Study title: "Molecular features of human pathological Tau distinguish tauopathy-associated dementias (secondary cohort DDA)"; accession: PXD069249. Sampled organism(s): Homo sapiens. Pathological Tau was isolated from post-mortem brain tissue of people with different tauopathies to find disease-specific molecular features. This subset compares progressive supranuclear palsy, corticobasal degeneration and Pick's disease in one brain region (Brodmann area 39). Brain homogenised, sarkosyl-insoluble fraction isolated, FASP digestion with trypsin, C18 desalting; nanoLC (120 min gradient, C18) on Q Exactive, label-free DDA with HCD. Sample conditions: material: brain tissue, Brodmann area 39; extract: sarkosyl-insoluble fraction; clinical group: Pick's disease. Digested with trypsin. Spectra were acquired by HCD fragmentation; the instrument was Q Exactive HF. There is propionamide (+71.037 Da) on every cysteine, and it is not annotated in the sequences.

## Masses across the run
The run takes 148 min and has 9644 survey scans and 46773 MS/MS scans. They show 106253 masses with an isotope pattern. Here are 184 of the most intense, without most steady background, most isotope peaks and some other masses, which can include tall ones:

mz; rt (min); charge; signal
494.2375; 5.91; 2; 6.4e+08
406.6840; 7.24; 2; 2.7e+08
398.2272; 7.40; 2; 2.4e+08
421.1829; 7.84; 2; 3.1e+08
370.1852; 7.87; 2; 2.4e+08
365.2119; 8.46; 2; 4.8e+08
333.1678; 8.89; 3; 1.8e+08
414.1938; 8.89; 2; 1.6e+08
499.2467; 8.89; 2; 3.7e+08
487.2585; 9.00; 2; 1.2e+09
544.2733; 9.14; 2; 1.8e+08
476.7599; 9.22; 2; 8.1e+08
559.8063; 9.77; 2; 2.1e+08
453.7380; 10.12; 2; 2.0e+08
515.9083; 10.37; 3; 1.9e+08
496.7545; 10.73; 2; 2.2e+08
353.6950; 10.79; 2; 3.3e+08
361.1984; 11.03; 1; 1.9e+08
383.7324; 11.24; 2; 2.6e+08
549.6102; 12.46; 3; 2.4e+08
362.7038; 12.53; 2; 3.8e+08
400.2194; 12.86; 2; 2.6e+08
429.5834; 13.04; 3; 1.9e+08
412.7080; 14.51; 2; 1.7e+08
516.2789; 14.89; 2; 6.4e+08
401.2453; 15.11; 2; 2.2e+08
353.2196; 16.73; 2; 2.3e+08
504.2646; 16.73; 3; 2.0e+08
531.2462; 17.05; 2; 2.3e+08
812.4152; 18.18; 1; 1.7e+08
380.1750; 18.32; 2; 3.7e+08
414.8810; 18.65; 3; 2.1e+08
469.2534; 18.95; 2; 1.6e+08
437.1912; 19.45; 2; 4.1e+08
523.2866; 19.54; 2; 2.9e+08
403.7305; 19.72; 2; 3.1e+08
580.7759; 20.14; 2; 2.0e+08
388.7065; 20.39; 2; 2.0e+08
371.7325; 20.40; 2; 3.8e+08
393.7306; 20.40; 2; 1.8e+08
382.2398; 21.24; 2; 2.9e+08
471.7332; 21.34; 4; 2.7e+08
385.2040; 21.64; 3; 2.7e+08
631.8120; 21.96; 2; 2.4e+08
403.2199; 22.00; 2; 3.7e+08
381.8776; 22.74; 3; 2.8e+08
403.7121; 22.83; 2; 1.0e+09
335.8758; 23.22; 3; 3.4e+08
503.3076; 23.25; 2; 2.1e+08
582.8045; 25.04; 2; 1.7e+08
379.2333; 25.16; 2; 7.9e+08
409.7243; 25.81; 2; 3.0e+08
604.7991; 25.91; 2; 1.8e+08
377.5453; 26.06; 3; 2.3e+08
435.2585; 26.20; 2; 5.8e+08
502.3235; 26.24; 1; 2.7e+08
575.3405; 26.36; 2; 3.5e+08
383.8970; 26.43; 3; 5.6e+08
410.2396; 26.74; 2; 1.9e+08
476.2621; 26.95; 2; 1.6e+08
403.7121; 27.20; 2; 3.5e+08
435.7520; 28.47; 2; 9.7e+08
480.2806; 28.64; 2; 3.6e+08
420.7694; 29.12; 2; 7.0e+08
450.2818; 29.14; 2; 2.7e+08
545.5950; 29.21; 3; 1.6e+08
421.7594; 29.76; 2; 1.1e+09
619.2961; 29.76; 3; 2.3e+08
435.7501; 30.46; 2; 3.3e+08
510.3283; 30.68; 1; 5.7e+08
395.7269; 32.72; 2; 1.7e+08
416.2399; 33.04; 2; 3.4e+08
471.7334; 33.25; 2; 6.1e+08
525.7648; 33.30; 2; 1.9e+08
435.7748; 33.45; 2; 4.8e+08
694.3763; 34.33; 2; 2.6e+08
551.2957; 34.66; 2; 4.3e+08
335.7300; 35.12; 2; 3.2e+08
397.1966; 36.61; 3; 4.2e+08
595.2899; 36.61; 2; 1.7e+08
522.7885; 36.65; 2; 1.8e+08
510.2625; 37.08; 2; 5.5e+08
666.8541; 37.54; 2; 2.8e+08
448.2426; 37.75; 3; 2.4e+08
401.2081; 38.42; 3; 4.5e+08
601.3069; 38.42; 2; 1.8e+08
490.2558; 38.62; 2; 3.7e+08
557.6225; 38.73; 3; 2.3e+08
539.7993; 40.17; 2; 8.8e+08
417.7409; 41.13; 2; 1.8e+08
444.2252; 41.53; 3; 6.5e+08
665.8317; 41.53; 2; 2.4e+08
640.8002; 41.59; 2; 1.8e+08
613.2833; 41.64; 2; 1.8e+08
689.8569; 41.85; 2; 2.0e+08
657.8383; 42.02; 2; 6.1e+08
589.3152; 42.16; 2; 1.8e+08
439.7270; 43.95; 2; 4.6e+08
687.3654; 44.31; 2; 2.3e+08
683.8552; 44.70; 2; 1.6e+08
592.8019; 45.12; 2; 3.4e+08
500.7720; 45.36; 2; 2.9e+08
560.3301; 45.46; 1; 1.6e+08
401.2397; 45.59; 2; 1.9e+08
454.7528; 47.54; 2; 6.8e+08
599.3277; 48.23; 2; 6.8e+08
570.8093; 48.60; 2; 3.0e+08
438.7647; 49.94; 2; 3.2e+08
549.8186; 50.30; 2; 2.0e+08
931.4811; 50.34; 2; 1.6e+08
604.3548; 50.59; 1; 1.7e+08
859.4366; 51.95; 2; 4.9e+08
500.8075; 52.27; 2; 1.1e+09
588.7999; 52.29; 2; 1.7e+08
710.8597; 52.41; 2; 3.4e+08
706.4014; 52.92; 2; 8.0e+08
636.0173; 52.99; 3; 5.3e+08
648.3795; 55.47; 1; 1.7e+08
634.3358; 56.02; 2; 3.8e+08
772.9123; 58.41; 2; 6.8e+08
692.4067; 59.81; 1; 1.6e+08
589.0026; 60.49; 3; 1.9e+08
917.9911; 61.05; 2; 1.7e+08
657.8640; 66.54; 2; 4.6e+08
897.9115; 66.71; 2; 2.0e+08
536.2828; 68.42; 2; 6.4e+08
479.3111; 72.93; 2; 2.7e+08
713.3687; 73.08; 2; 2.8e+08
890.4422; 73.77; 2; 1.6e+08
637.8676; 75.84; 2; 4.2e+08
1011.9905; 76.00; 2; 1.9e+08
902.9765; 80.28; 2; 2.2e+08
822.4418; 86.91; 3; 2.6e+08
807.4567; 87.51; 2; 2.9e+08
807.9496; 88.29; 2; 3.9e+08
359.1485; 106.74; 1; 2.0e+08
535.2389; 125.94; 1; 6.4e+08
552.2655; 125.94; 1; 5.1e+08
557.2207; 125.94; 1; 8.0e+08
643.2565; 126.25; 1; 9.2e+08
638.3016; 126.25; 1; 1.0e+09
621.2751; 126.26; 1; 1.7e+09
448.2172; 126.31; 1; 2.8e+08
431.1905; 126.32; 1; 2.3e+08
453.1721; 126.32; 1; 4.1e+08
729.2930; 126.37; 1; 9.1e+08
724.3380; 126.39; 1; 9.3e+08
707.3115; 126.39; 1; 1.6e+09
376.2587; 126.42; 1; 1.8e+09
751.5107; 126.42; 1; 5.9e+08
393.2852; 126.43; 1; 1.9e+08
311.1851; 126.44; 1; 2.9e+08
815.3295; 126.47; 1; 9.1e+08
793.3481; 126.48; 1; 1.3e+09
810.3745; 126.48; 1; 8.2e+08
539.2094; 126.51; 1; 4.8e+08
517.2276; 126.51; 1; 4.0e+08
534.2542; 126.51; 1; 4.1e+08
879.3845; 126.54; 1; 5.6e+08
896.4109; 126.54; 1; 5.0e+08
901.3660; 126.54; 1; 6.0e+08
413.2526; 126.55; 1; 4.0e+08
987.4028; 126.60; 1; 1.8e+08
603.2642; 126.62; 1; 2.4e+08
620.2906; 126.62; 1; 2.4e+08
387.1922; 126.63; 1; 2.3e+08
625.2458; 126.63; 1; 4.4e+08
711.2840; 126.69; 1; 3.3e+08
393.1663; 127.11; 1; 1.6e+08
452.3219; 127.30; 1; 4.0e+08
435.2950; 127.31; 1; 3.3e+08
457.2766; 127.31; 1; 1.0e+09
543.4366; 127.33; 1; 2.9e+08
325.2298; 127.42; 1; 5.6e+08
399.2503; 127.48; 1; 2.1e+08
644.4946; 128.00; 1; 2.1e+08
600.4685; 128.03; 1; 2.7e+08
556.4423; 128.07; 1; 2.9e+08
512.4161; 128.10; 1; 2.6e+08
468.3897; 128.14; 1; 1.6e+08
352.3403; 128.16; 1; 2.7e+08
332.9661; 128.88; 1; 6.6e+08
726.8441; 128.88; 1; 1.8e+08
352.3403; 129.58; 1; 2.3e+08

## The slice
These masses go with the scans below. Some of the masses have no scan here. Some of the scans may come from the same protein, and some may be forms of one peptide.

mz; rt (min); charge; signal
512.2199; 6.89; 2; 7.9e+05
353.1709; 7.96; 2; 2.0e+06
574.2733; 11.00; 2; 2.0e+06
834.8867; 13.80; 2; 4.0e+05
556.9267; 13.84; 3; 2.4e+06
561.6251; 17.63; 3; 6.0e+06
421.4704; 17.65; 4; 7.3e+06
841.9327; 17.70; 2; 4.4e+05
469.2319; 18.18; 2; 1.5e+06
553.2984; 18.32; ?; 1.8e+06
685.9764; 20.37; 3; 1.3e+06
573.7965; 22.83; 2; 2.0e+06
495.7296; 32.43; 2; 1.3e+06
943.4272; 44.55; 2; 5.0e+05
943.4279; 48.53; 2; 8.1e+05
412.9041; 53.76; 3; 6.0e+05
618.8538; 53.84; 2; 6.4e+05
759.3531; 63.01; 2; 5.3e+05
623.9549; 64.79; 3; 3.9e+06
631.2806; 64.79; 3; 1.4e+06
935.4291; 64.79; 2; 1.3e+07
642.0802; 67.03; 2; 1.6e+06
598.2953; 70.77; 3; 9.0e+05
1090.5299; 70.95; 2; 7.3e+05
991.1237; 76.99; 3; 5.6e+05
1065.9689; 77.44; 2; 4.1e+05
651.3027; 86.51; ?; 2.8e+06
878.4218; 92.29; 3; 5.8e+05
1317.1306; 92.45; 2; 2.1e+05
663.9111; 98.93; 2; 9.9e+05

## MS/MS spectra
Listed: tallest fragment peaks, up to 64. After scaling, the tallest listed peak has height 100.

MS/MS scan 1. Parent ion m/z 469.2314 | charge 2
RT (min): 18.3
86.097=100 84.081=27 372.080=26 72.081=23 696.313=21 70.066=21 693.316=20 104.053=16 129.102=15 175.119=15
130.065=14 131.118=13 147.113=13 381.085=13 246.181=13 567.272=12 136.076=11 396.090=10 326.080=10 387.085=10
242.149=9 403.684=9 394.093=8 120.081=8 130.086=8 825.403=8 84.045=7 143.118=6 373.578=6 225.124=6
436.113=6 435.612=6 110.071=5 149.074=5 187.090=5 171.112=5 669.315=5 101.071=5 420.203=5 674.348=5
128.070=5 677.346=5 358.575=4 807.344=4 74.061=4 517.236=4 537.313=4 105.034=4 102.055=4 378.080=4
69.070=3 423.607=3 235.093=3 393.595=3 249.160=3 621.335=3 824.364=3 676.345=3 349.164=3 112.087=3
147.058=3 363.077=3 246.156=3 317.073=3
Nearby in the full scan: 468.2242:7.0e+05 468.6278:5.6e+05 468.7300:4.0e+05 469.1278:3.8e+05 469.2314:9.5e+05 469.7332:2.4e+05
Proposed peptide: IQEFACR (0.99)
From: Alpha-mannosidase 2C1 (MAN2C1, Q9NTJ4)
Ion assignments: 84.045 immonium E-H2O | 86.097 immonium L/I | 101.071 immonium Q | 102.055 immonium E | 112.087 immonium R-NH3 | 120.081 immonium F | 175.119 y1 | 225.124 b2-NH3 | 242.149 b2 | 349.164 y2 | 403.684 y6-H2O^2 | 420.203 y3 | 567.272 y4 | 696.313 y5 | 807.344 y6-NH3 | 824.364 y6

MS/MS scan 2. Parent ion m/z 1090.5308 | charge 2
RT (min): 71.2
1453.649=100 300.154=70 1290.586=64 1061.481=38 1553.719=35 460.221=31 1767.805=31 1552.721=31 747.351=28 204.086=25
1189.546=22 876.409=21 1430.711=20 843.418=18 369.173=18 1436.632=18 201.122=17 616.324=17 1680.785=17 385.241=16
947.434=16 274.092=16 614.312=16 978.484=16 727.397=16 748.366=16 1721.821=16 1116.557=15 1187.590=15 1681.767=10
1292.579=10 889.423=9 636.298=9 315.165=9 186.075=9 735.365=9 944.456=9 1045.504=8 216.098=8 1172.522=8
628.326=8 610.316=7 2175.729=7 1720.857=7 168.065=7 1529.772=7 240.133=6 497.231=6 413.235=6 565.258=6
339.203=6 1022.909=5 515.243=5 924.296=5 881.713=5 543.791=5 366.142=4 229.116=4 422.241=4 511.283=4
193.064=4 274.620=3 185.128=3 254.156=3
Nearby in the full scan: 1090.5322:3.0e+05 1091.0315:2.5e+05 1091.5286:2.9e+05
Proposed peptide: IADISQVYTQNAEMRPLGC (0.99)
From: Proteasome subunit alpha type-6 (PSMA6, P60900)
Ion assignments: 185.128 b2 | 193.064 y1 | 201.122 internal IS | 216.098 internal SQ | 229.116 internal DI | 300.154 b3 | 315.165 internal SQV | 385.241 a4 | 413.235 b4 | 460.221 y4 | 610.316 b6-H2O | 616.324 y5 | 628.326 b6 | 727.397 b7 | 747.351 y6 | 876.409 y7 | 947.434 y8 | 1061.481 y9 | 1172.522 y10-NH3 | 1189.546 y10 | 1290.586 y11 | 1436.632 y12-NH3 | 1453.649 y12 | 1552.721 y13 | 1553.719 y13 isotope | 1680.785 y14 | 1767.805 y15

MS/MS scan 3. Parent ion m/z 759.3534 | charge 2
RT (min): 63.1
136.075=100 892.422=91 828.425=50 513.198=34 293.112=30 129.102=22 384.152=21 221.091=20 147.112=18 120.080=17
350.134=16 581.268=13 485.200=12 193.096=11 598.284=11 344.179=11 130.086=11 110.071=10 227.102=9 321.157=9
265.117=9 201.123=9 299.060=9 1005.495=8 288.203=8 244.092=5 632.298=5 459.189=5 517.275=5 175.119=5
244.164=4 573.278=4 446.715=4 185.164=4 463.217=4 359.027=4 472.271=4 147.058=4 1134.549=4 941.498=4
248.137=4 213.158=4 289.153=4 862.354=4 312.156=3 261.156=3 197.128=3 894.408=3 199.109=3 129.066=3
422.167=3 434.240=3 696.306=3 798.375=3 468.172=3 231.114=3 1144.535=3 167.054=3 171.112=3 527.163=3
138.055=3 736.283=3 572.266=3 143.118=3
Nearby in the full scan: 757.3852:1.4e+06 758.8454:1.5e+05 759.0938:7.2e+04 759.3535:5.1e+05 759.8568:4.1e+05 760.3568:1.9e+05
Proposed peptide: YGYEIPVDM[+15.9949]LCK (0.99)
From: Proteasome subunit alpha type-6 (PSMA6, P60900)
Ion assignments: 129.102 y1-H2O | 130.086 y1-NH3 | 136.075 immonium Y | 147.112 y1 | 193.096 a2 | 197.128 internal PV | 221.091 b2 | 265.117 internal YE-CO | 293.112 internal YE | 312.156 internal PVD | 321.157 y2 | 350.134 internal GYE | 384.152 b3 | 434.240 y3 | 446.715 y7^2 | 459.189 internal PVDM[+15.9949] | 463.217 internal GYEI | 485.200 a4 | 513.198 b4 | 517.275 y4-CH4SO | 581.268 y4 | 696.306 y5 | 828.425 y7-CH4SO | 892.422 y7 | 1005.495 y8 | 1134.549 y9

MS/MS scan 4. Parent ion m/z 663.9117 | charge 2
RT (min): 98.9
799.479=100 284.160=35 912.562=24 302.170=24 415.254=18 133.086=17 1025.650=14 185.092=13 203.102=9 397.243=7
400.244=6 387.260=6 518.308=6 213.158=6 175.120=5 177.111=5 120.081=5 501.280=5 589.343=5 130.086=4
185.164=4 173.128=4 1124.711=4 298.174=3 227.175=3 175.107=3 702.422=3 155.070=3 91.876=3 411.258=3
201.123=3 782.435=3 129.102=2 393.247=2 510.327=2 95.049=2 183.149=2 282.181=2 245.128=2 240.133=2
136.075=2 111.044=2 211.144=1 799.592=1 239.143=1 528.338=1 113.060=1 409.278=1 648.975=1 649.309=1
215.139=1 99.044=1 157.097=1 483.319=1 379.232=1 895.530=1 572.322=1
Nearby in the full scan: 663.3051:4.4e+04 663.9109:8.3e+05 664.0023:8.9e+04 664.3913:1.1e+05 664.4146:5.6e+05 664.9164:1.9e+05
Proposed peptide: TTVILPLAPFVR (0.99)
From: Neural cell adhesion molecule L1-like protein (CHL1, O00533)
Ion assignments: 120.081 immonium F | 173.128 internal TV-CO | 175.107 a2 | 175.120 y1 | 183.149 internal LP-CO | 185.092 b2-H2O | 185.164 internal VI-CO | 201.123 internal TV | 203.102 b2 | 211.144 internal LP | 213.158 internal VI | 227.175 internal IL | 245.128 internal PF | 282.181 internal PLA | 284.160 b3-H2O | 302.170 b3 | 379.232 internal PLAP | 387.260 a4 | 397.243 b4-H2O | 400.244 y7^2 | 415.254 b4 | 501.280 y4-NH3 | 510.327 b5-H2O | 518.308 y4 | 528.338 b5 | 572.322 y5-NH3 | 589.343 y5 | 702.422 y6 | 799.479 y7 | 895.530 y8-NH3 | 912.562 y8 | 1025.650 y9 | 1124.711 y10

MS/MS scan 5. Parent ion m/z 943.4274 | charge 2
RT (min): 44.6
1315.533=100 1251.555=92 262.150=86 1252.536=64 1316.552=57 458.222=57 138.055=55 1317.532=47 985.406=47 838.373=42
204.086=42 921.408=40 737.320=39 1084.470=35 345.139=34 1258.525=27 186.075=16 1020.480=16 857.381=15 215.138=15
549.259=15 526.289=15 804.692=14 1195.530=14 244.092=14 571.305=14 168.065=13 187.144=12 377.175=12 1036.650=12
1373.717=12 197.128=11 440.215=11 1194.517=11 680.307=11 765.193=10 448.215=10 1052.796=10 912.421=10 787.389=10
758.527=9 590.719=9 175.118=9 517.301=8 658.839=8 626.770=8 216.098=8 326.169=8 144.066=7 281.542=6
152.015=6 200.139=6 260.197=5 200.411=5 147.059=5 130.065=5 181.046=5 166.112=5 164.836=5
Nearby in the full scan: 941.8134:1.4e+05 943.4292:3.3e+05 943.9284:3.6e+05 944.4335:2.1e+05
Proposed peptide: ITENIGCVM[+15.9949]TGMTADSR (0.99)
From: Proteasome subunit alpha type-6 (PSMA6, P60900)
Ion assignments: 175.118 y1 | 187.144 a2 | 197.128 b2-H2O | 215.138 b2 | 216.098 internal EN-CO | 244.092 internal EN | 262.150 y2 | 326.169 b3-H2O | 345.139 internal TEN | 377.175 y3 | 440.215 b4-H2O | 448.215 y4 | 458.222 b4 | 549.259 y5 | 571.305 b5 | 680.307 y6 | 737.320 y7 | 838.373 y8 | 921.408 y9-CH4SO | 985.406 y9 | 1084.470 y10 | 1194.517 y11-CH4SO | 1195.530 y11-CH4SO isotope | 1258.525 y11 | 1315.533 y12

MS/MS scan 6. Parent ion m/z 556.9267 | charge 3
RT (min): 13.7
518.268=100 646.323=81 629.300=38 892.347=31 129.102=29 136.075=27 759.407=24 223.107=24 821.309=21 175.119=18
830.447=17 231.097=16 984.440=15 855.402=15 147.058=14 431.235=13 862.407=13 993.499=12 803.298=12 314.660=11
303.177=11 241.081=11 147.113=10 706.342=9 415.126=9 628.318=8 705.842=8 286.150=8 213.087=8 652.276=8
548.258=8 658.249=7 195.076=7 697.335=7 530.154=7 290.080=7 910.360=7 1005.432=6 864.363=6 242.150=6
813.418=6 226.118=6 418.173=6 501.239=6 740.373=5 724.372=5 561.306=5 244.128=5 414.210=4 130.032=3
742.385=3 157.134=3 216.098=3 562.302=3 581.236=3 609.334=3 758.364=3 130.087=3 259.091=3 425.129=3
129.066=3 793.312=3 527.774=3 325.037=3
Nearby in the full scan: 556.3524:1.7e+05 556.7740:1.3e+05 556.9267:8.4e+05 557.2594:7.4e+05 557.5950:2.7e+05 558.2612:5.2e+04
Proposed peptide: EECDKYALQSQQR (0.99)
From: 3-ketoacyl-CoA thiolase, mitochondrial (ACAA2, P42765)
Ion assignments: 136.075 immonium Y | 175.119 y1 | 216.098 internal QS | 231.097 a2 | 241.081 b2-H2O | 242.150 internal LQ | 244.128 internal DK | 259.091 b2 | 286.150 y2-NH3 | 290.080 internal CD | 303.177 y2 | 314.660 y5-H2O^2 | 414.210 y3-NH3 | 415.126 b3-H2O | 418.173 internal CDK | 431.235 y3 | 501.239 y4-NH3 | 518.268 y4 | 530.154 b4-H2O | 561.306 y9^2 | 581.236 internal CDKY | 628.318 y5-H2O | 629.300 y5-NH3 | 646.323 y5 | 658.249 b5-H2O | 697.335 y11-NH3^2 | 705.842 y11^2 | 706.342 y11^2 isotope | 742.385 y6-NH3 | 759.407 y6 | 813.418 y7-NH3 | 821.309 b6-H2O | 830.447 y7 | 892.347 b7-H2O | 910.360 b7 | 993.499 y8 | 1005.432 b8-H2O

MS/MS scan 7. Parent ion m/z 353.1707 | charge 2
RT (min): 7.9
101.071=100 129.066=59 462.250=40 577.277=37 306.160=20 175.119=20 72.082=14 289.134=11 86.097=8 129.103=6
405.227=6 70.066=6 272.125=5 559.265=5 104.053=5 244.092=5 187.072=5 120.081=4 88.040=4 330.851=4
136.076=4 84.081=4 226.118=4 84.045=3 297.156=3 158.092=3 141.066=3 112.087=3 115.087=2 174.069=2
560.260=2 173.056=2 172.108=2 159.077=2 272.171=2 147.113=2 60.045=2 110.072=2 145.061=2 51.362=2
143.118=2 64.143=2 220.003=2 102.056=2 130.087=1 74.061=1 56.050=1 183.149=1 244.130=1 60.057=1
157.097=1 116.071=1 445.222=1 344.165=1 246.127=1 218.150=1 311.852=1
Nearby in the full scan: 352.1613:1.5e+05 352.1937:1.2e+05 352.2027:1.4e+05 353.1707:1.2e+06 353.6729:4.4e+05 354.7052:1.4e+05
Proposed peptide: GADGVMR (0.99)
From: Clathrin coat assembly protein AP180 (SNAP91, O60641) (or a close relative)
Ion assignments: 72.082 immonium V | 88.040 immonium D | 101.071 a2 | 104.053 immonium M | 112.087 immonium R-NH3 | 129.066 b2 | 129.103 internal GV-CO | 145.061 internal DG-CO | 157.097 internal GV | 158.092 y1-NH3 | 159.077 internal AD-CO | 173.056 internal DG | 175.119 y1 | 187.072 internal AD | 244.092 b3 | 272.125 internal DGV | 289.134 y2-NH3 | 306.160 y2 | 344.165 precursor-H2O^2 | 405.227 y3 | 445.222 y4-NH3 | 462.250 y4 | 559.265 y5-H2O | 577.277 y5

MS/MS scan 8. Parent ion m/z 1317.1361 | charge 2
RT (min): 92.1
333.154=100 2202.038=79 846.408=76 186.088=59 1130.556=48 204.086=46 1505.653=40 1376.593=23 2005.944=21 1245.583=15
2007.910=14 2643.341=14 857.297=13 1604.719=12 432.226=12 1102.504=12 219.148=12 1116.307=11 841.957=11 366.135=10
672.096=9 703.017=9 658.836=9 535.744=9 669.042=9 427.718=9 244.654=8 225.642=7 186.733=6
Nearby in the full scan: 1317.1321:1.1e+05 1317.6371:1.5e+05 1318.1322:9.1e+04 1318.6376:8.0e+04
Proposed peptide: GQFVPVGGTWVEMDGNLPSGEAMVR (0.90)
From: Alpha-mannosidase 2C1 (MAN2C1, Q9NTJ4)
Ion assignments: 186.088 b2 | 333.154 b3 | 432.226 b4 | 846.408 y8 | 1130.556 y11 | 1245.583 y12 | 1505.653 y14 | 1604.719 y15 | 2005.944 y19 | 2202.038 y21

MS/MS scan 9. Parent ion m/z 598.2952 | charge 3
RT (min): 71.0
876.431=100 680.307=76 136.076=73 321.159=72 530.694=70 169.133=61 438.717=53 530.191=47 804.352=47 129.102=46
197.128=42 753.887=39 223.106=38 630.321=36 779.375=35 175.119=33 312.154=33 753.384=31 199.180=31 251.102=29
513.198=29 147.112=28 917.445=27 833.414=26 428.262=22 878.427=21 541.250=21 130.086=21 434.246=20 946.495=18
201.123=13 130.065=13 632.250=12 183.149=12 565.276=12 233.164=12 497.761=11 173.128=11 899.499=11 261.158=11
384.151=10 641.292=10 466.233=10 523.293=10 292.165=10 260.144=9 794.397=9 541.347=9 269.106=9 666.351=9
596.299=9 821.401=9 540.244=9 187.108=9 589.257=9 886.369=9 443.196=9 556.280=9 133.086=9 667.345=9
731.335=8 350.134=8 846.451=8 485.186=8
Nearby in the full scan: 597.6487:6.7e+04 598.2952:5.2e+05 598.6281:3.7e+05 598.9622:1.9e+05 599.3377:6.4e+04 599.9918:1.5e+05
Relative to scan 3, this peptide measures about 275.17 Da heavier. Shared peaks include that scan's y1, y2 and y3.
Proposed peptide: YKYGYEIPVDMLCK (0.99)
From: Proteasome subunit alpha type-6 (PSMA6, P60900)
Ion assignments: 129.102 y1-H2O | 130.086 y1-NH3 | 136.076 immonium Y | 147.112 y1 | 292.165 b2 | 312.154 internal PVD | 321.159 y2 | 350.134 internal GYE | 384.151 internal YGY | 434.246 y3 | 438.717 y7^2 | 443.196 internal PVDM | 513.198 internal YGYE | 556.280 internal PVDML | 565.276 y4 | 680.307 y5 | 779.375 y6 | 804.352 b6 | 876.431 y7 | 917.445 b7

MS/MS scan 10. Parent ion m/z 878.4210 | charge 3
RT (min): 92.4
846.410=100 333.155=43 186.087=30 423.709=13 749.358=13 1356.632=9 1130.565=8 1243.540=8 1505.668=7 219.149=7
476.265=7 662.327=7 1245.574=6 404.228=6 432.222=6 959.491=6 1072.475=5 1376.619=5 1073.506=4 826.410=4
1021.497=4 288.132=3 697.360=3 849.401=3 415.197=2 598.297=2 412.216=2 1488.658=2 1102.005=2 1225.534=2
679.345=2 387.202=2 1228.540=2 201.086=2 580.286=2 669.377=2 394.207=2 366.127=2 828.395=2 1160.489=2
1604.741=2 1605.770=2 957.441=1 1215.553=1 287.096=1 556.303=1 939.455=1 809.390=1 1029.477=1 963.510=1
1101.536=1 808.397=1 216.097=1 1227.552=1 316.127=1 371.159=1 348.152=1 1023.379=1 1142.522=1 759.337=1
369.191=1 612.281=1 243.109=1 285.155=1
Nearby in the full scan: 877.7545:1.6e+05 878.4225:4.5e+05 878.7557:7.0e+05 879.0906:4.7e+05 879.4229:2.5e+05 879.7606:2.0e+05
The same neutral mass as scan 8, at another charge and at about the same time. Recurring here: scan 8's b2, b3, b4, y8, y11, y12, y14 and y15.
Proposed peptide: GQFVPVGGTWVEMDGNLPSGEAMVR (0.99)
From: Alpha-mannosidase 2C1 (MAN2C1, Q9NTJ4)
Ion assignments: 186.087 b2 | 201.086 internal EA | 216.097 internal GGT | 285.155 internal GNL | 287.096 internal DGN | 288.132 internal TW | 316.127 b3-NH3 | 333.155 b3 | 369.191 internal TWV-H2O | 387.202 internal TWV | 404.228 a4 | 412.216 internal NLPS | 415.197 b4-NH3 | 423.709 y8^2 | 432.222 b4 | 476.265 y4 | 598.297 internal PVGGTW | 662.327 y6 | 749.358 y7 | 826.410 b9-NH3 | 828.395 y8-H2O | 846.410 y8 | 959.491 y9 | 1130.565 y11 | 1142.522 y22-NH3^2 | 1245.574 y12 | 1376.619 y13 | 1488.658 y14-NH3 | 1505.668 y14 | 1604.741 y15

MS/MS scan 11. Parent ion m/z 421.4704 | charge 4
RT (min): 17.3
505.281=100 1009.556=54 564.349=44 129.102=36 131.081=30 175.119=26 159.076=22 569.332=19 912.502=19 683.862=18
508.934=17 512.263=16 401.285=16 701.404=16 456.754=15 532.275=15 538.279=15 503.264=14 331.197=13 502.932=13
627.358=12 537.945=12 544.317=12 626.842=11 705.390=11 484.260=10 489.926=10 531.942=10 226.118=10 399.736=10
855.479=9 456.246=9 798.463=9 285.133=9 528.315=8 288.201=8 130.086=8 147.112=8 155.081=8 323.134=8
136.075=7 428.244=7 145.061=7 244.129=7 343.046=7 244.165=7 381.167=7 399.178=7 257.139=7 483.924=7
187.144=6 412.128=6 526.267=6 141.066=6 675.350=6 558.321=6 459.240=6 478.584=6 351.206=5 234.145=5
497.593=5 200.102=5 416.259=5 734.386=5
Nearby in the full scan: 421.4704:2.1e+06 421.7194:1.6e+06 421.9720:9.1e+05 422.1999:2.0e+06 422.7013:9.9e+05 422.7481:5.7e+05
Proposed peptide: ASGTNDKPGGPHYILR (0.99)
From: Delta-1-pyrroline-5-carboxylate dehydrogenase, mitochondrial (ALDH4A1, P30038)
Ion assignments: 131.081 a2 | 136.075 immonium Y | 141.066 b2-H2O | 145.061 internal SG | 155.081 internal PG | 159.076 b2 | 175.119 y1 | 244.129 internal DK | 288.201 y2 | 351.206 y5^2 | 399.736 y6^2 | 401.285 y3 | 428.244 y7^2 | 456.246 y12^3 | 456.754 y8^2 | 489.926 y13^3 | 505.281 y9^2 | 508.934 y14^3 | 537.945 y15^3 | 538.279 y15^3 isotope | 564.349 y4 | 569.332 y10^2 | 626.842 y11^2 | 675.350 y12-NH3^2 | 683.862 y12^2 | 701.404 y5 | 734.386 y13^2 | 798.463 y6 | 855.479 y7 | 912.502 y8 | 1009.556 y9

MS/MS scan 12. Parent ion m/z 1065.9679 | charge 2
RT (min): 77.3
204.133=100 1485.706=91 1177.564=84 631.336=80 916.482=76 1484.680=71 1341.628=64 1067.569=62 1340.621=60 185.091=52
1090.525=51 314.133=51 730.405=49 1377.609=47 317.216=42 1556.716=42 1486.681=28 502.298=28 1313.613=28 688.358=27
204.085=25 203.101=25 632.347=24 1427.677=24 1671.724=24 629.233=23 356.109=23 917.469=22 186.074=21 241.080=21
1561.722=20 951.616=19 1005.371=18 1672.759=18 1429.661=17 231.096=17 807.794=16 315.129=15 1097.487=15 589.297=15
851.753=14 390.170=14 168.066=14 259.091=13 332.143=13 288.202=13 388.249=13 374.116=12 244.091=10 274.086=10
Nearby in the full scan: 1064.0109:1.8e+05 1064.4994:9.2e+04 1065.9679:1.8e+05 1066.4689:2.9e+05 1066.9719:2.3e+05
Proposed peptide: TTEEDAGSYSCWVENAIGK (0.99)
From: Neural cell adhesion molecule L1-like protein (CHL1, O00533)
Ion assignments: 185.091 b2-H2O | 203.101 b2 | 204.133 y2 | 231.096 internal TE | 241.080 internal EE-H2O | 244.091 internal EN | 259.091 internal EE | 314.133 b3-H2O | 315.129 internal ENA | 317.216 y3 | 332.143 b3 | 356.109 internal EED-H2O | 374.116 internal EED | 388.249 y4 | 502.298 y5 | 629.233 b6-H2O | 631.336 y6 | 730.405 y7 | 916.482 y8 | 1090.525 y9 | 1177.564 y10 | 1340.621 y11 | 1341.628 y11 isotope | 1484.680 y13

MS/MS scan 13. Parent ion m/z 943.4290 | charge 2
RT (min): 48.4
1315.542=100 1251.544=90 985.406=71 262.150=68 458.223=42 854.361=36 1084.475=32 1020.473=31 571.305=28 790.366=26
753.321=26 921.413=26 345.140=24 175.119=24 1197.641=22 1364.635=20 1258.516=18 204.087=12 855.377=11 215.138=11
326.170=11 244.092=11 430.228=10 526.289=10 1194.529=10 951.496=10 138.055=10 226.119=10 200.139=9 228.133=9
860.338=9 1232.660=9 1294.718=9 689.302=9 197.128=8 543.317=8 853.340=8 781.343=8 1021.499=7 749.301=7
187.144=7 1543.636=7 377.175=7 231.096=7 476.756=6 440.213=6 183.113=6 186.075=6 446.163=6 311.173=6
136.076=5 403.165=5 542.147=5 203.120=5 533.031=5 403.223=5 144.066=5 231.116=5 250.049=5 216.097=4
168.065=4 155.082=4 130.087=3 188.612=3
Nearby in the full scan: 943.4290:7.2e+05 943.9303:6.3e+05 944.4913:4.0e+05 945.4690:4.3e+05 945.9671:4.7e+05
The same precursor as scan 5, but 4 min later. A modification may sit on another residue here, which would move the fragments between the two sites. The peaks in common include scan 5's b5, y1, y2, y3, y9, y10, y11 and y12.
Proposed peptide: ITENIGCVMTGM[+15.9949]TADSR (0.99)
From: Proteasome subunit alpha type-6 (PSMA6, P60900)
Ion assignments: 175.119 y1 | 187.144 a2 | 197.128 b2-H2O | 200.139 internal NI-CO | 203.120 internal VM-CO | 215.138 b2 | 216.097 internal EN-CO | 228.133 internal NI | 231.096 internal TE | 231.116 internal VM | 244.092 internal EN | 262.150 y2 | 326.170 b3-H2O | 345.140 internal TEN | 377.175 y3 | 430.228 a4 | 440.213 b4-H2O | 458.223 b4 | 543.317 a5 | 571.305 b5 | 753.321 y7 | 790.366 y8-CH4SO | 854.361 y8 | 921.413 y9-CH4SO | 985.406 y9 | 1020.473 y10-CH4SO | 1084.475 y10 | 1194.529 y11-CH4SO | 1251.544 y12-CH4SO | 1258.516 y11 | 1315.542 y12 | 1364.635 y13-CH4SO

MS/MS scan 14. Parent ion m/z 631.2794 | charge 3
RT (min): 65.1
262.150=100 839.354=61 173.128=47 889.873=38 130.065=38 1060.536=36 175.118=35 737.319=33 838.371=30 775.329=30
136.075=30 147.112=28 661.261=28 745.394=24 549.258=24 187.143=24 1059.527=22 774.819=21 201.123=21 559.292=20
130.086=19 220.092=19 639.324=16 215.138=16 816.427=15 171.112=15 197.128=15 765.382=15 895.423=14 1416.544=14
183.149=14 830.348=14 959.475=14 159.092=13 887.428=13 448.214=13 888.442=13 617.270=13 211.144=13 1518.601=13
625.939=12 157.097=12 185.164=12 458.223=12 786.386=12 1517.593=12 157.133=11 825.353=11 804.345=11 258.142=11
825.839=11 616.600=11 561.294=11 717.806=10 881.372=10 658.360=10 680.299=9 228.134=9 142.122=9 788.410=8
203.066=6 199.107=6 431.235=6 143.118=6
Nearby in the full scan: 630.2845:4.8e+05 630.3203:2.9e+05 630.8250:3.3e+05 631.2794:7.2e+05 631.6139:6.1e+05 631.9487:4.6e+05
Proposed peptide: unassigned

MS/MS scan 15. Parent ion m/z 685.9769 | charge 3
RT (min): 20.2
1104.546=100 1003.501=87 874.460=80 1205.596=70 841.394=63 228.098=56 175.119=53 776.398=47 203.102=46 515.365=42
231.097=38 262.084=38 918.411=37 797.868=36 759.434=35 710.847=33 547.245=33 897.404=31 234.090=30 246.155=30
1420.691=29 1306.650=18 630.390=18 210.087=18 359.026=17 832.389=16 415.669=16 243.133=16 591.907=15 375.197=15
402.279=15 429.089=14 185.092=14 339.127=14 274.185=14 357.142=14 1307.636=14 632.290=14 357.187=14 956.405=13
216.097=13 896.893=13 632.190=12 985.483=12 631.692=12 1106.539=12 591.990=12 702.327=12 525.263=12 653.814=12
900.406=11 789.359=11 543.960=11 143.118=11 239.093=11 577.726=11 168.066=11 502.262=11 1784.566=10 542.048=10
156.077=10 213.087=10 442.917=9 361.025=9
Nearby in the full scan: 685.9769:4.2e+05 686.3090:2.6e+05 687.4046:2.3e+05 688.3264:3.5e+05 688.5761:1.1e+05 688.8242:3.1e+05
Proposed peptide: GSTESCNTTTEDEDLKVR (0.99)
From: Isoform 5 of Calcium/calmodulin-dependent protein kinase type II subunit gamma (CAMK2G, Q13555-5)
Ion assignments: 175.119 y1 | 185.092 internal TT-H2O | 203.102 internal TT | 213.087 internal TE-H2O | 216.097 internal NT | 228.098 b3-H2O | 231.097 internal TE | 234.090 internal SC-CO | 262.084 internal SC | 274.185 y2 | 357.142 b4-H2O | 402.279 y3 | 502.262 y8^2 | 515.365 y4 | 630.390 y5 | 702.327 y12-NH3^2 | 710.847 y12^2 | 759.434 y6 | 789.359 y13-NH3^2 | 797.868 y13^2 | 832.389 y14-H2O^2 | 841.394 y14^2 | 874.460 y7 | 896.893 y15-H2O^2 | 897.404 y15-NH3^2 | 985.483 y8-H2O | 1003.501 y8 | 1104.546 y9 | 1205.596 y10 | 1306.650 y11 | 1420.691 y12

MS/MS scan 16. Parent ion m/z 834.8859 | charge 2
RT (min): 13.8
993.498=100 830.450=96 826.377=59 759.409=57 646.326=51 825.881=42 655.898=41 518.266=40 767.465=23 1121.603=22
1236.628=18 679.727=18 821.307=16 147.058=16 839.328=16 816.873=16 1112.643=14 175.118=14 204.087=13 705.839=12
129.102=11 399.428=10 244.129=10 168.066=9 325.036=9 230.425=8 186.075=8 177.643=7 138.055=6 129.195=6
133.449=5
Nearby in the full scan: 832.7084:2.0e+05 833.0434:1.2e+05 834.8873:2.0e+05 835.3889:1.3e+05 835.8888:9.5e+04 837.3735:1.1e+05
Same neutral mass as scan 6, at another charge and at about the same time. Recurring here: that scan's y1, y4, y5, y6, y7, y8 and y11^2.
Proposed peptide: EECDKYALQSQQR (0.99)
From: 3-ketoacyl-CoA thiolase, mitochondrial (ACAA2, P42765)
Ion assignments: 175.118 y1 | 244.129 internal DK | 518.266 y4 | 646.326 y5 | 705.839 y11^2 | 759.409 y6 | 821.307 b6-H2O | 825.881 precursor-H2O^2 | 826.377 precursor-NH3^2 | 830.450 y7 | 839.328 b6 | 993.498 y8 | 1121.603 y9 | 1236.628 y10

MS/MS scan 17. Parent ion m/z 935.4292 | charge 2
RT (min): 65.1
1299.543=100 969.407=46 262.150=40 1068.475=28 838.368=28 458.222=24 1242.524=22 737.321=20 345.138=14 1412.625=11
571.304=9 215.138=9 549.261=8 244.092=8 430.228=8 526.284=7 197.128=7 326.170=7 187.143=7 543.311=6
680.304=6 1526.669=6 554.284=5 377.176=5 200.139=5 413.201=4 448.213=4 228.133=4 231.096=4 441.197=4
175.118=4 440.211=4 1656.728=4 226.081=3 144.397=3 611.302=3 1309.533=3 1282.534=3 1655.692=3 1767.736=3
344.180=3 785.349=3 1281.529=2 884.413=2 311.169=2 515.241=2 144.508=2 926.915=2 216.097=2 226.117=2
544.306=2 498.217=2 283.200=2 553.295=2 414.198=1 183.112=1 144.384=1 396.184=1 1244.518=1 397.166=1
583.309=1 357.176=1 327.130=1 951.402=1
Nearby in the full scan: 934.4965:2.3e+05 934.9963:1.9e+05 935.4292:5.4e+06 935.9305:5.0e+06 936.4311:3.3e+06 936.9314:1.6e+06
Relative to scan 5, this peptide measures about 16.00 Da lighter. Shared peaks include scan 5's y1, y2, y3, y4, y5, y6, y7 and y8. Shifted by that mass: that scan's y9 to 969.407, y10 to 1068.475, y11 to 1242.524, y12 to 1299.543.
Proposed peptide: ITENIGCVMTGMTADSR (0.99)
From: Proteasome subunit alpha type-6 (PSMA6, P60900)
Ion assignments: 175.118 y1 | 187.143 a2 | 197.128 b2-H2O | 200.139 internal NI-CO | 215.138 b2 | 216.097 internal EN-CO | 226.081 internal EN-H2O | 228.133 internal NI | 231.096 internal TE | 244.092 internal EN | 262.150 y2 | 326.170 b3-H2O | 327.130 internal TEN-H2O | 344.180 b3 | 345.138 internal TEN | 357.176 internal ENI | 377.176 y3 | 414.198 internal ENIG | 430.228 a4 | 440.211 b4-H2O | 441.197 b4-NH3 | 448.213 y4 | 458.222 b4 | 543.311 a5 | 549.261 y5 | 553.295 b5-H2O | 554.284 b5-NH3 | 571.304 b5 | 611.302 b6-NH3 | 680.304 y6 | 737.321 y7 | 785.349 b7-NH3 | 838.368 y8 | 884.413 b8-NH3 | 926.915 precursor-NH3^2 | 951.402 y9-H2O | 969.407 y9 | 1068.475 y10 | 1242.524 y11 | 1281.529 y12-H2O | 1282.534 y12-H2O isotope | 1299.543 y12 | 1412.625 y13 | 1526.669 y14

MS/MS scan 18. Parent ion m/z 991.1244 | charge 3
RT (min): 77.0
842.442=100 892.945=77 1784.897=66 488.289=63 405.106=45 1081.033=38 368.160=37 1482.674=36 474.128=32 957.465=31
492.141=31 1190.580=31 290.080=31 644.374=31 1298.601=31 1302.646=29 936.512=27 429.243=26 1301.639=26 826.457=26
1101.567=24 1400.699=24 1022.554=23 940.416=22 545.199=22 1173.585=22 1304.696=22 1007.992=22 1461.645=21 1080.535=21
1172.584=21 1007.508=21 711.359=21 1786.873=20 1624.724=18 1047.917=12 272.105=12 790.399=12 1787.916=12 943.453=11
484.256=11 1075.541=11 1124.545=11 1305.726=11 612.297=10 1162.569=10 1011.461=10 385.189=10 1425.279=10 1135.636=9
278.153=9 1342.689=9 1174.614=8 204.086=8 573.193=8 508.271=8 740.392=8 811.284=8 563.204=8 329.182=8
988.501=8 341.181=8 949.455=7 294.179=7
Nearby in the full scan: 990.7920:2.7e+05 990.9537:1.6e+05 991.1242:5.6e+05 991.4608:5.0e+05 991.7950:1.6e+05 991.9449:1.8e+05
Proposed peptide: CDDSVGYFVEPCIVESKDPQEPIMK at M+1 (0.99)
From: Delta-1-pyrroline-5-carboxylate dehydrogenase, mitochondrial (ALDH4A1, P30038)
Ion assignments: 272.105 internal PC | 278.153 y2 | 290.080 b2 | 341.181 internal KDP | 368.160 internal GYF | 385.189 internal PCI | 405.106 b3 | 474.128 b4-H2O | 484.256 internal PCIV | 488.289 y4 | 492.141 b4 | 573.193 b5-H2O | 811.284 b7 | 842.442 y7 | 892.945 y15^2 | 957.465 y8 | 1080.535 y18^2 | 1081.033 y18^2 isotope | 1172.584 y10 | 1173.585 y10 isotope | 1190.580 y20^2 | 1301.639 y11 | 1302.646 y11 isotope | 1400.699 y12 | 1784.897 y15

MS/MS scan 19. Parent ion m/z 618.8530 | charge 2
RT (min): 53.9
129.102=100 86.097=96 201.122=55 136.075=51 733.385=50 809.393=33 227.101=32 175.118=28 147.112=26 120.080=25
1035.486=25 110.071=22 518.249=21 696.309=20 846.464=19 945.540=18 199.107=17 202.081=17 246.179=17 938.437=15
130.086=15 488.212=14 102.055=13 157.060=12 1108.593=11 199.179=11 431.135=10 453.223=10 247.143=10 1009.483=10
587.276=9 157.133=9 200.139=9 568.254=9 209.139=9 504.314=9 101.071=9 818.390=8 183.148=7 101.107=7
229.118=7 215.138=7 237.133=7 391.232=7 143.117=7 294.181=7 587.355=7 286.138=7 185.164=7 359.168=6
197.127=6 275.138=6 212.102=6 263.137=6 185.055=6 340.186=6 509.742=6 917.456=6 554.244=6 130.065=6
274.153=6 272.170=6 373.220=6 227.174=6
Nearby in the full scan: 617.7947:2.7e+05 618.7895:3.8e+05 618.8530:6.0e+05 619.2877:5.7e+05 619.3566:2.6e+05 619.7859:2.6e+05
Proposed peptide: KYVLPNFEVK (0.99)
From: Complement C4-B (C4B, P0C0L5) (or a close relative)
Ion assignments: 86.097 immonium L/I | 101.107 a1 | 102.055 immonium E | 120.080 immonium F | 129.102 y1-H2O | 130.086 y1-NH3 | 136.075 immonium Y | 147.112 y1 | 246.179 y2 | 274.153 b2-H2O | 275.138 b2-NH3 | 359.168 internal PNF | 373.220 b3-H2O | 391.232 b3 | 488.212 internal PNFE | 504.314 b4 | 587.276 internal PNFEV | 733.385 y6 | 846.464 y7 | 945.540 y8 | 1108.593 y9

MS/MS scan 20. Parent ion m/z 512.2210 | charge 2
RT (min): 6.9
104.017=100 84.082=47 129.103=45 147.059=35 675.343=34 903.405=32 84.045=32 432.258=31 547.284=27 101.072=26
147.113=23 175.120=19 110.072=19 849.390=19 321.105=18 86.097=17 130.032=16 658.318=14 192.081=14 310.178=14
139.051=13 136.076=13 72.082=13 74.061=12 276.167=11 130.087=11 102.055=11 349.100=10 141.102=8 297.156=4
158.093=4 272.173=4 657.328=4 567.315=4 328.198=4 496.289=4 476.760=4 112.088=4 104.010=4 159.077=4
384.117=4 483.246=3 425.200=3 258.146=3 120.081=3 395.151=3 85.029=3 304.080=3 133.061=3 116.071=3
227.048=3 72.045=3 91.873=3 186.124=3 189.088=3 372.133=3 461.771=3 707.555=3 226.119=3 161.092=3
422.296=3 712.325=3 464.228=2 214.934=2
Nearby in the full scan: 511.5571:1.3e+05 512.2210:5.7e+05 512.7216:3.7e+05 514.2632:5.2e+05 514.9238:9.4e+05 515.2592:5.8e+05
Proposed peptide: CCQDGVTR (0.99)
From: Complement C4-B (C4B, P0C0L5) (or a close relative)
Ion assignments: 72.082 immonium V | 74.061 immonium T | 84.045 immonium Q-NH3 | 101.072 immonium Q | 112.088 immonium R-NH3 | 147.059 a1 | 158.093 y1-NH3 | 175.120 y1 | 258.146 internal GVT | 276.167 y2 | 321.105 a2 | 349.100 b2 | 425.200 y7^2 | 432.258 y4 | 547.284 y5 | 657.328 y6-H2O | 658.318 y6-NH3 | 675.343 y6 | 849.390 y7

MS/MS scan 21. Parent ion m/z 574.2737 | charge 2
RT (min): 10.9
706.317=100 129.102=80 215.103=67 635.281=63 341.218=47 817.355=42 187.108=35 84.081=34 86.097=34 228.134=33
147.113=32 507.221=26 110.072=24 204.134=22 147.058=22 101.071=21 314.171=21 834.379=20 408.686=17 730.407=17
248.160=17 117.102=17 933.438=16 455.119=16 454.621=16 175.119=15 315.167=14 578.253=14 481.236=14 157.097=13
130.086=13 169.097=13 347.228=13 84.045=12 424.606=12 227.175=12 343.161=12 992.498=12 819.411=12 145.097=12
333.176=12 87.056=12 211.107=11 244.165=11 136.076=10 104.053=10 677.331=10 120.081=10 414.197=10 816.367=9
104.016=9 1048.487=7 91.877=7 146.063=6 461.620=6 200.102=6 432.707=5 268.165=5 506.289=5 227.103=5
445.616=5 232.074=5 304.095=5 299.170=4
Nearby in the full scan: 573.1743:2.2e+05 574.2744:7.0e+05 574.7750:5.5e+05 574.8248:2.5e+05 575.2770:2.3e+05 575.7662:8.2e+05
Proposed peptide: VDVQAGACEGK (0.99)
From: Complement C4-B (C4B, P0C0L5) (or a close relative)
Ion assignments: 84.045 immonium E-H2O | 84.081 immonium K-NH3 | 101.071 immonium Q | 129.102 y1-H2O | 130.086 y1-NH3 | 147.113 y1 | 187.108 a2 | 200.102 internal QA | 204.134 y2 | 215.103 b2 | 228.134 internal VQ | 299.170 internal VQA | 304.095 internal CE | 314.171 b3 | 315.167 y3-H2O | 333.176 y3 | 343.161 internal DVQ | 408.686 y8-H2O^2 | 414.197 internal DVQA | 507.221 y4 | 578.253 y5 | 635.281 y6 | 706.317 y7 | 816.367 y8-H2O | 817.355 y8-NH3 | 834.379 y8 | 933.438 y9

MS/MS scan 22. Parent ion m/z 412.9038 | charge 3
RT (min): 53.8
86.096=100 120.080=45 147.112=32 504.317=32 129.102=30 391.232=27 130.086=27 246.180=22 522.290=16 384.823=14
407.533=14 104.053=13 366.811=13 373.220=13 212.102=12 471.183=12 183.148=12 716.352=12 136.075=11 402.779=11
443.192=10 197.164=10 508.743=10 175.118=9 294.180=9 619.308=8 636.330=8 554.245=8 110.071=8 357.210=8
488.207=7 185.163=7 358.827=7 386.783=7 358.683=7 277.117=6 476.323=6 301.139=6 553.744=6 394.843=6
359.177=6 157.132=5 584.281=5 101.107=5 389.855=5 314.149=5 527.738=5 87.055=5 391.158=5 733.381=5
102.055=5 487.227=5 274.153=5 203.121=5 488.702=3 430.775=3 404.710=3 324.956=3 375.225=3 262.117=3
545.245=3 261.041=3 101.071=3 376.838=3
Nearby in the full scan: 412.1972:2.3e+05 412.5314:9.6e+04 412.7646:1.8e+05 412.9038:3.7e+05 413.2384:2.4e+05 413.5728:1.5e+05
Same neutral mass as scan 19, at another charge and at about the same time. The peaks in common include that scan's b3, b4, y1, y2 and y6.
Proposed peptide: KYVLPNFEVK (0.99)
From: Complement C4-B (C4B, P0C0L5) (or a close relative)
Ion assignments: 86.096 immonium L/I | 87.055 immonium N | 101.107 a1 | 102.055 immonium E | 120.080 immonium F | 129.102 y1-H2O | 130.086 y1-NH3 | 136.075 immonium Y | 147.112 y1 | 212.102 internal PN | 246.180 y2 | 262.117 internal NF | 274.153 b2-H2O | 277.117 internal FE | 357.210 y3-H2O | 358.683 y6-NH3^2 | 373.220 b3-H2O | 375.225 y3 | 391.158 internal NFE | 391.232 b3 | 476.323 a4 | 504.317 b4 | 522.290 y4 | 619.308 y5-NH3 | 636.330 y5 | 716.352 y6-NH3 | 733.381 y6

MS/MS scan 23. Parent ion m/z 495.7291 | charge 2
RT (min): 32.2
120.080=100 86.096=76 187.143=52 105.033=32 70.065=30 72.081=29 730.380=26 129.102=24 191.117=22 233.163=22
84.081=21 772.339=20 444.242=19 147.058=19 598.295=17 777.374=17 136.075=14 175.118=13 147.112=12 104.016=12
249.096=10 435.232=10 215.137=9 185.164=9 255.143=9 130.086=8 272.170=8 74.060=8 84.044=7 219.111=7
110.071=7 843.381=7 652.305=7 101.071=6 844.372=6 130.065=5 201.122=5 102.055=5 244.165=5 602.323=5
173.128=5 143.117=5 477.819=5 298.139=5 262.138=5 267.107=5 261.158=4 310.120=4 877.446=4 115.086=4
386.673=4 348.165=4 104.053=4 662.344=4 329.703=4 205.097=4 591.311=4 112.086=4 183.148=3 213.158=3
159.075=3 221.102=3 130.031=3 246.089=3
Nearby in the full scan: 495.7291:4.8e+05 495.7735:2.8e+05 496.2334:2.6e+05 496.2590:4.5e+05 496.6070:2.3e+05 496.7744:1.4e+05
Proposed peptide: FACYYPR (0.99)
From: Complement C4-B (C4B, P0C0L5) (or a close relative)
Ion assignments: 70.065 immonium P | 112.086 immonium R-NH3 | 120.080 immonium F | 136.075 immonium Y | 175.118 y1 | 191.117 a2 | 219.111 b2 | 255.143 y2-NH3 | 272.170 y2 | 386.673 y5^2 | 435.232 y3 | 598.295 y4 | 772.339 y5 | 843.381 y6

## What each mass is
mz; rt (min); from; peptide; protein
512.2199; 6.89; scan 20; CCQDGVTR; C4B (or a close relative)
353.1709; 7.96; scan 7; GADGVMR; SNAP91 (or a close relative)
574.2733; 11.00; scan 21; VDVQAGACEGK; C4B (or a close relative)
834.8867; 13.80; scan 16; EECDKYALQSQQR; ACAA2
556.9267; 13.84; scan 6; EECDKYALQSQQR; ACAA2
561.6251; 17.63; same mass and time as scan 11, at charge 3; ASGTNDKPGGPHYILR; ALDH4A1
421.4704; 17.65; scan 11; ASGTNDKPGGPHYILR; ALDH4A1
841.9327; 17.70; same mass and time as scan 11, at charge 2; ASGTNDKPGGPHYILR; ALDH4A1
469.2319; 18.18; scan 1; IQEFACR; MAN2C1
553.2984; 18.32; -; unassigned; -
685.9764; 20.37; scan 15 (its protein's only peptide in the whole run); GSTESCNTTTEDEDLKVR; CAMK2G (rests on one peptide)
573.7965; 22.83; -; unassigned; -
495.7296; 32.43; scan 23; FACYYPR; C4B (or a close relative)
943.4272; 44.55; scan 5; ITENIGCVM[+15.9949]TGMTADSR; PSMA6
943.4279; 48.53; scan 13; ITENIGCVMTGM[+15.9949]TADSR; PSMA6
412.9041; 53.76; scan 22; KYVLPNFEVK; C4B (or a close relative)
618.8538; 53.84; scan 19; KYVLPNFEVK; C4B (or a close relative)
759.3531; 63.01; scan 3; YGYEIPVDM[+15.9949]LCK; PSMA6
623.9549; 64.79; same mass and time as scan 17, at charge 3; ITENIGCVMTGMTADSR; PSMA6
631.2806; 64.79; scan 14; unassigned; -
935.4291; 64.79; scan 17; ITENIGCVMTGMTADSR; PSMA6
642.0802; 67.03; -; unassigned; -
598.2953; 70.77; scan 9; YKYGYEIPVDMLCK; PSMA6
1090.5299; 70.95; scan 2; IADISQVYTQNAEMRPLGC; PSMA6
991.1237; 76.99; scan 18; CDDSVGYFVEPCIVESKDPQEPIMK at M+1; ALDH4A1
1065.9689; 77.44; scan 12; TTEEDAGSYSCWVENAIGK; CHL1
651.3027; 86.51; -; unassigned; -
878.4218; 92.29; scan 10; GQFVPVGGTWVEMDGNLPSGEAMVR; MAN2C1
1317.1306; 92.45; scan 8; GQFVPVGGTWVEMDGNLPSGEAMVR; MAN2C1
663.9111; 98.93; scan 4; TTVILPLAPFVR; CHL1

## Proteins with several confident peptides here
- Scans 1, 8 and 10: 2 peptides of Alpha-mannosidase 2C1 (MAN2C1, Q9NTJ4). These scans cover residues 317-348 of its 1040 residues.
- Scans 2, 3, 5, 9, 13 and 17: 4 peptides of Proteasome subunit alpha type-6 (PSMA6, P60900). These scans cover residues 72-88, 103-116 and 118-136 of its 246 residues.
- Scans 4 and 12: 2 peptides of Neural cell adhesion molecule L1-like protein (CHL1, O00533). These scans cover residues 484-502 and 670-681 of its 1208 residues.
- Scans 11 and 18: 2 peptides of Delta-1-pyrroline-5-carboxylate dehydrogenase, mitochondrial (ALDH4A1, P30038). These scans cover residues 421-445 and 525-540 of its 563 residues.
- Scans 19, 20, 21, 22 and 23: 4 peptides of Complement C4-B (C4B, P0C0L5). These scans cover residues 235-244, 560-570, 702-709 and 1616-1622 of its 1744 residues. Each could also come from a close relative.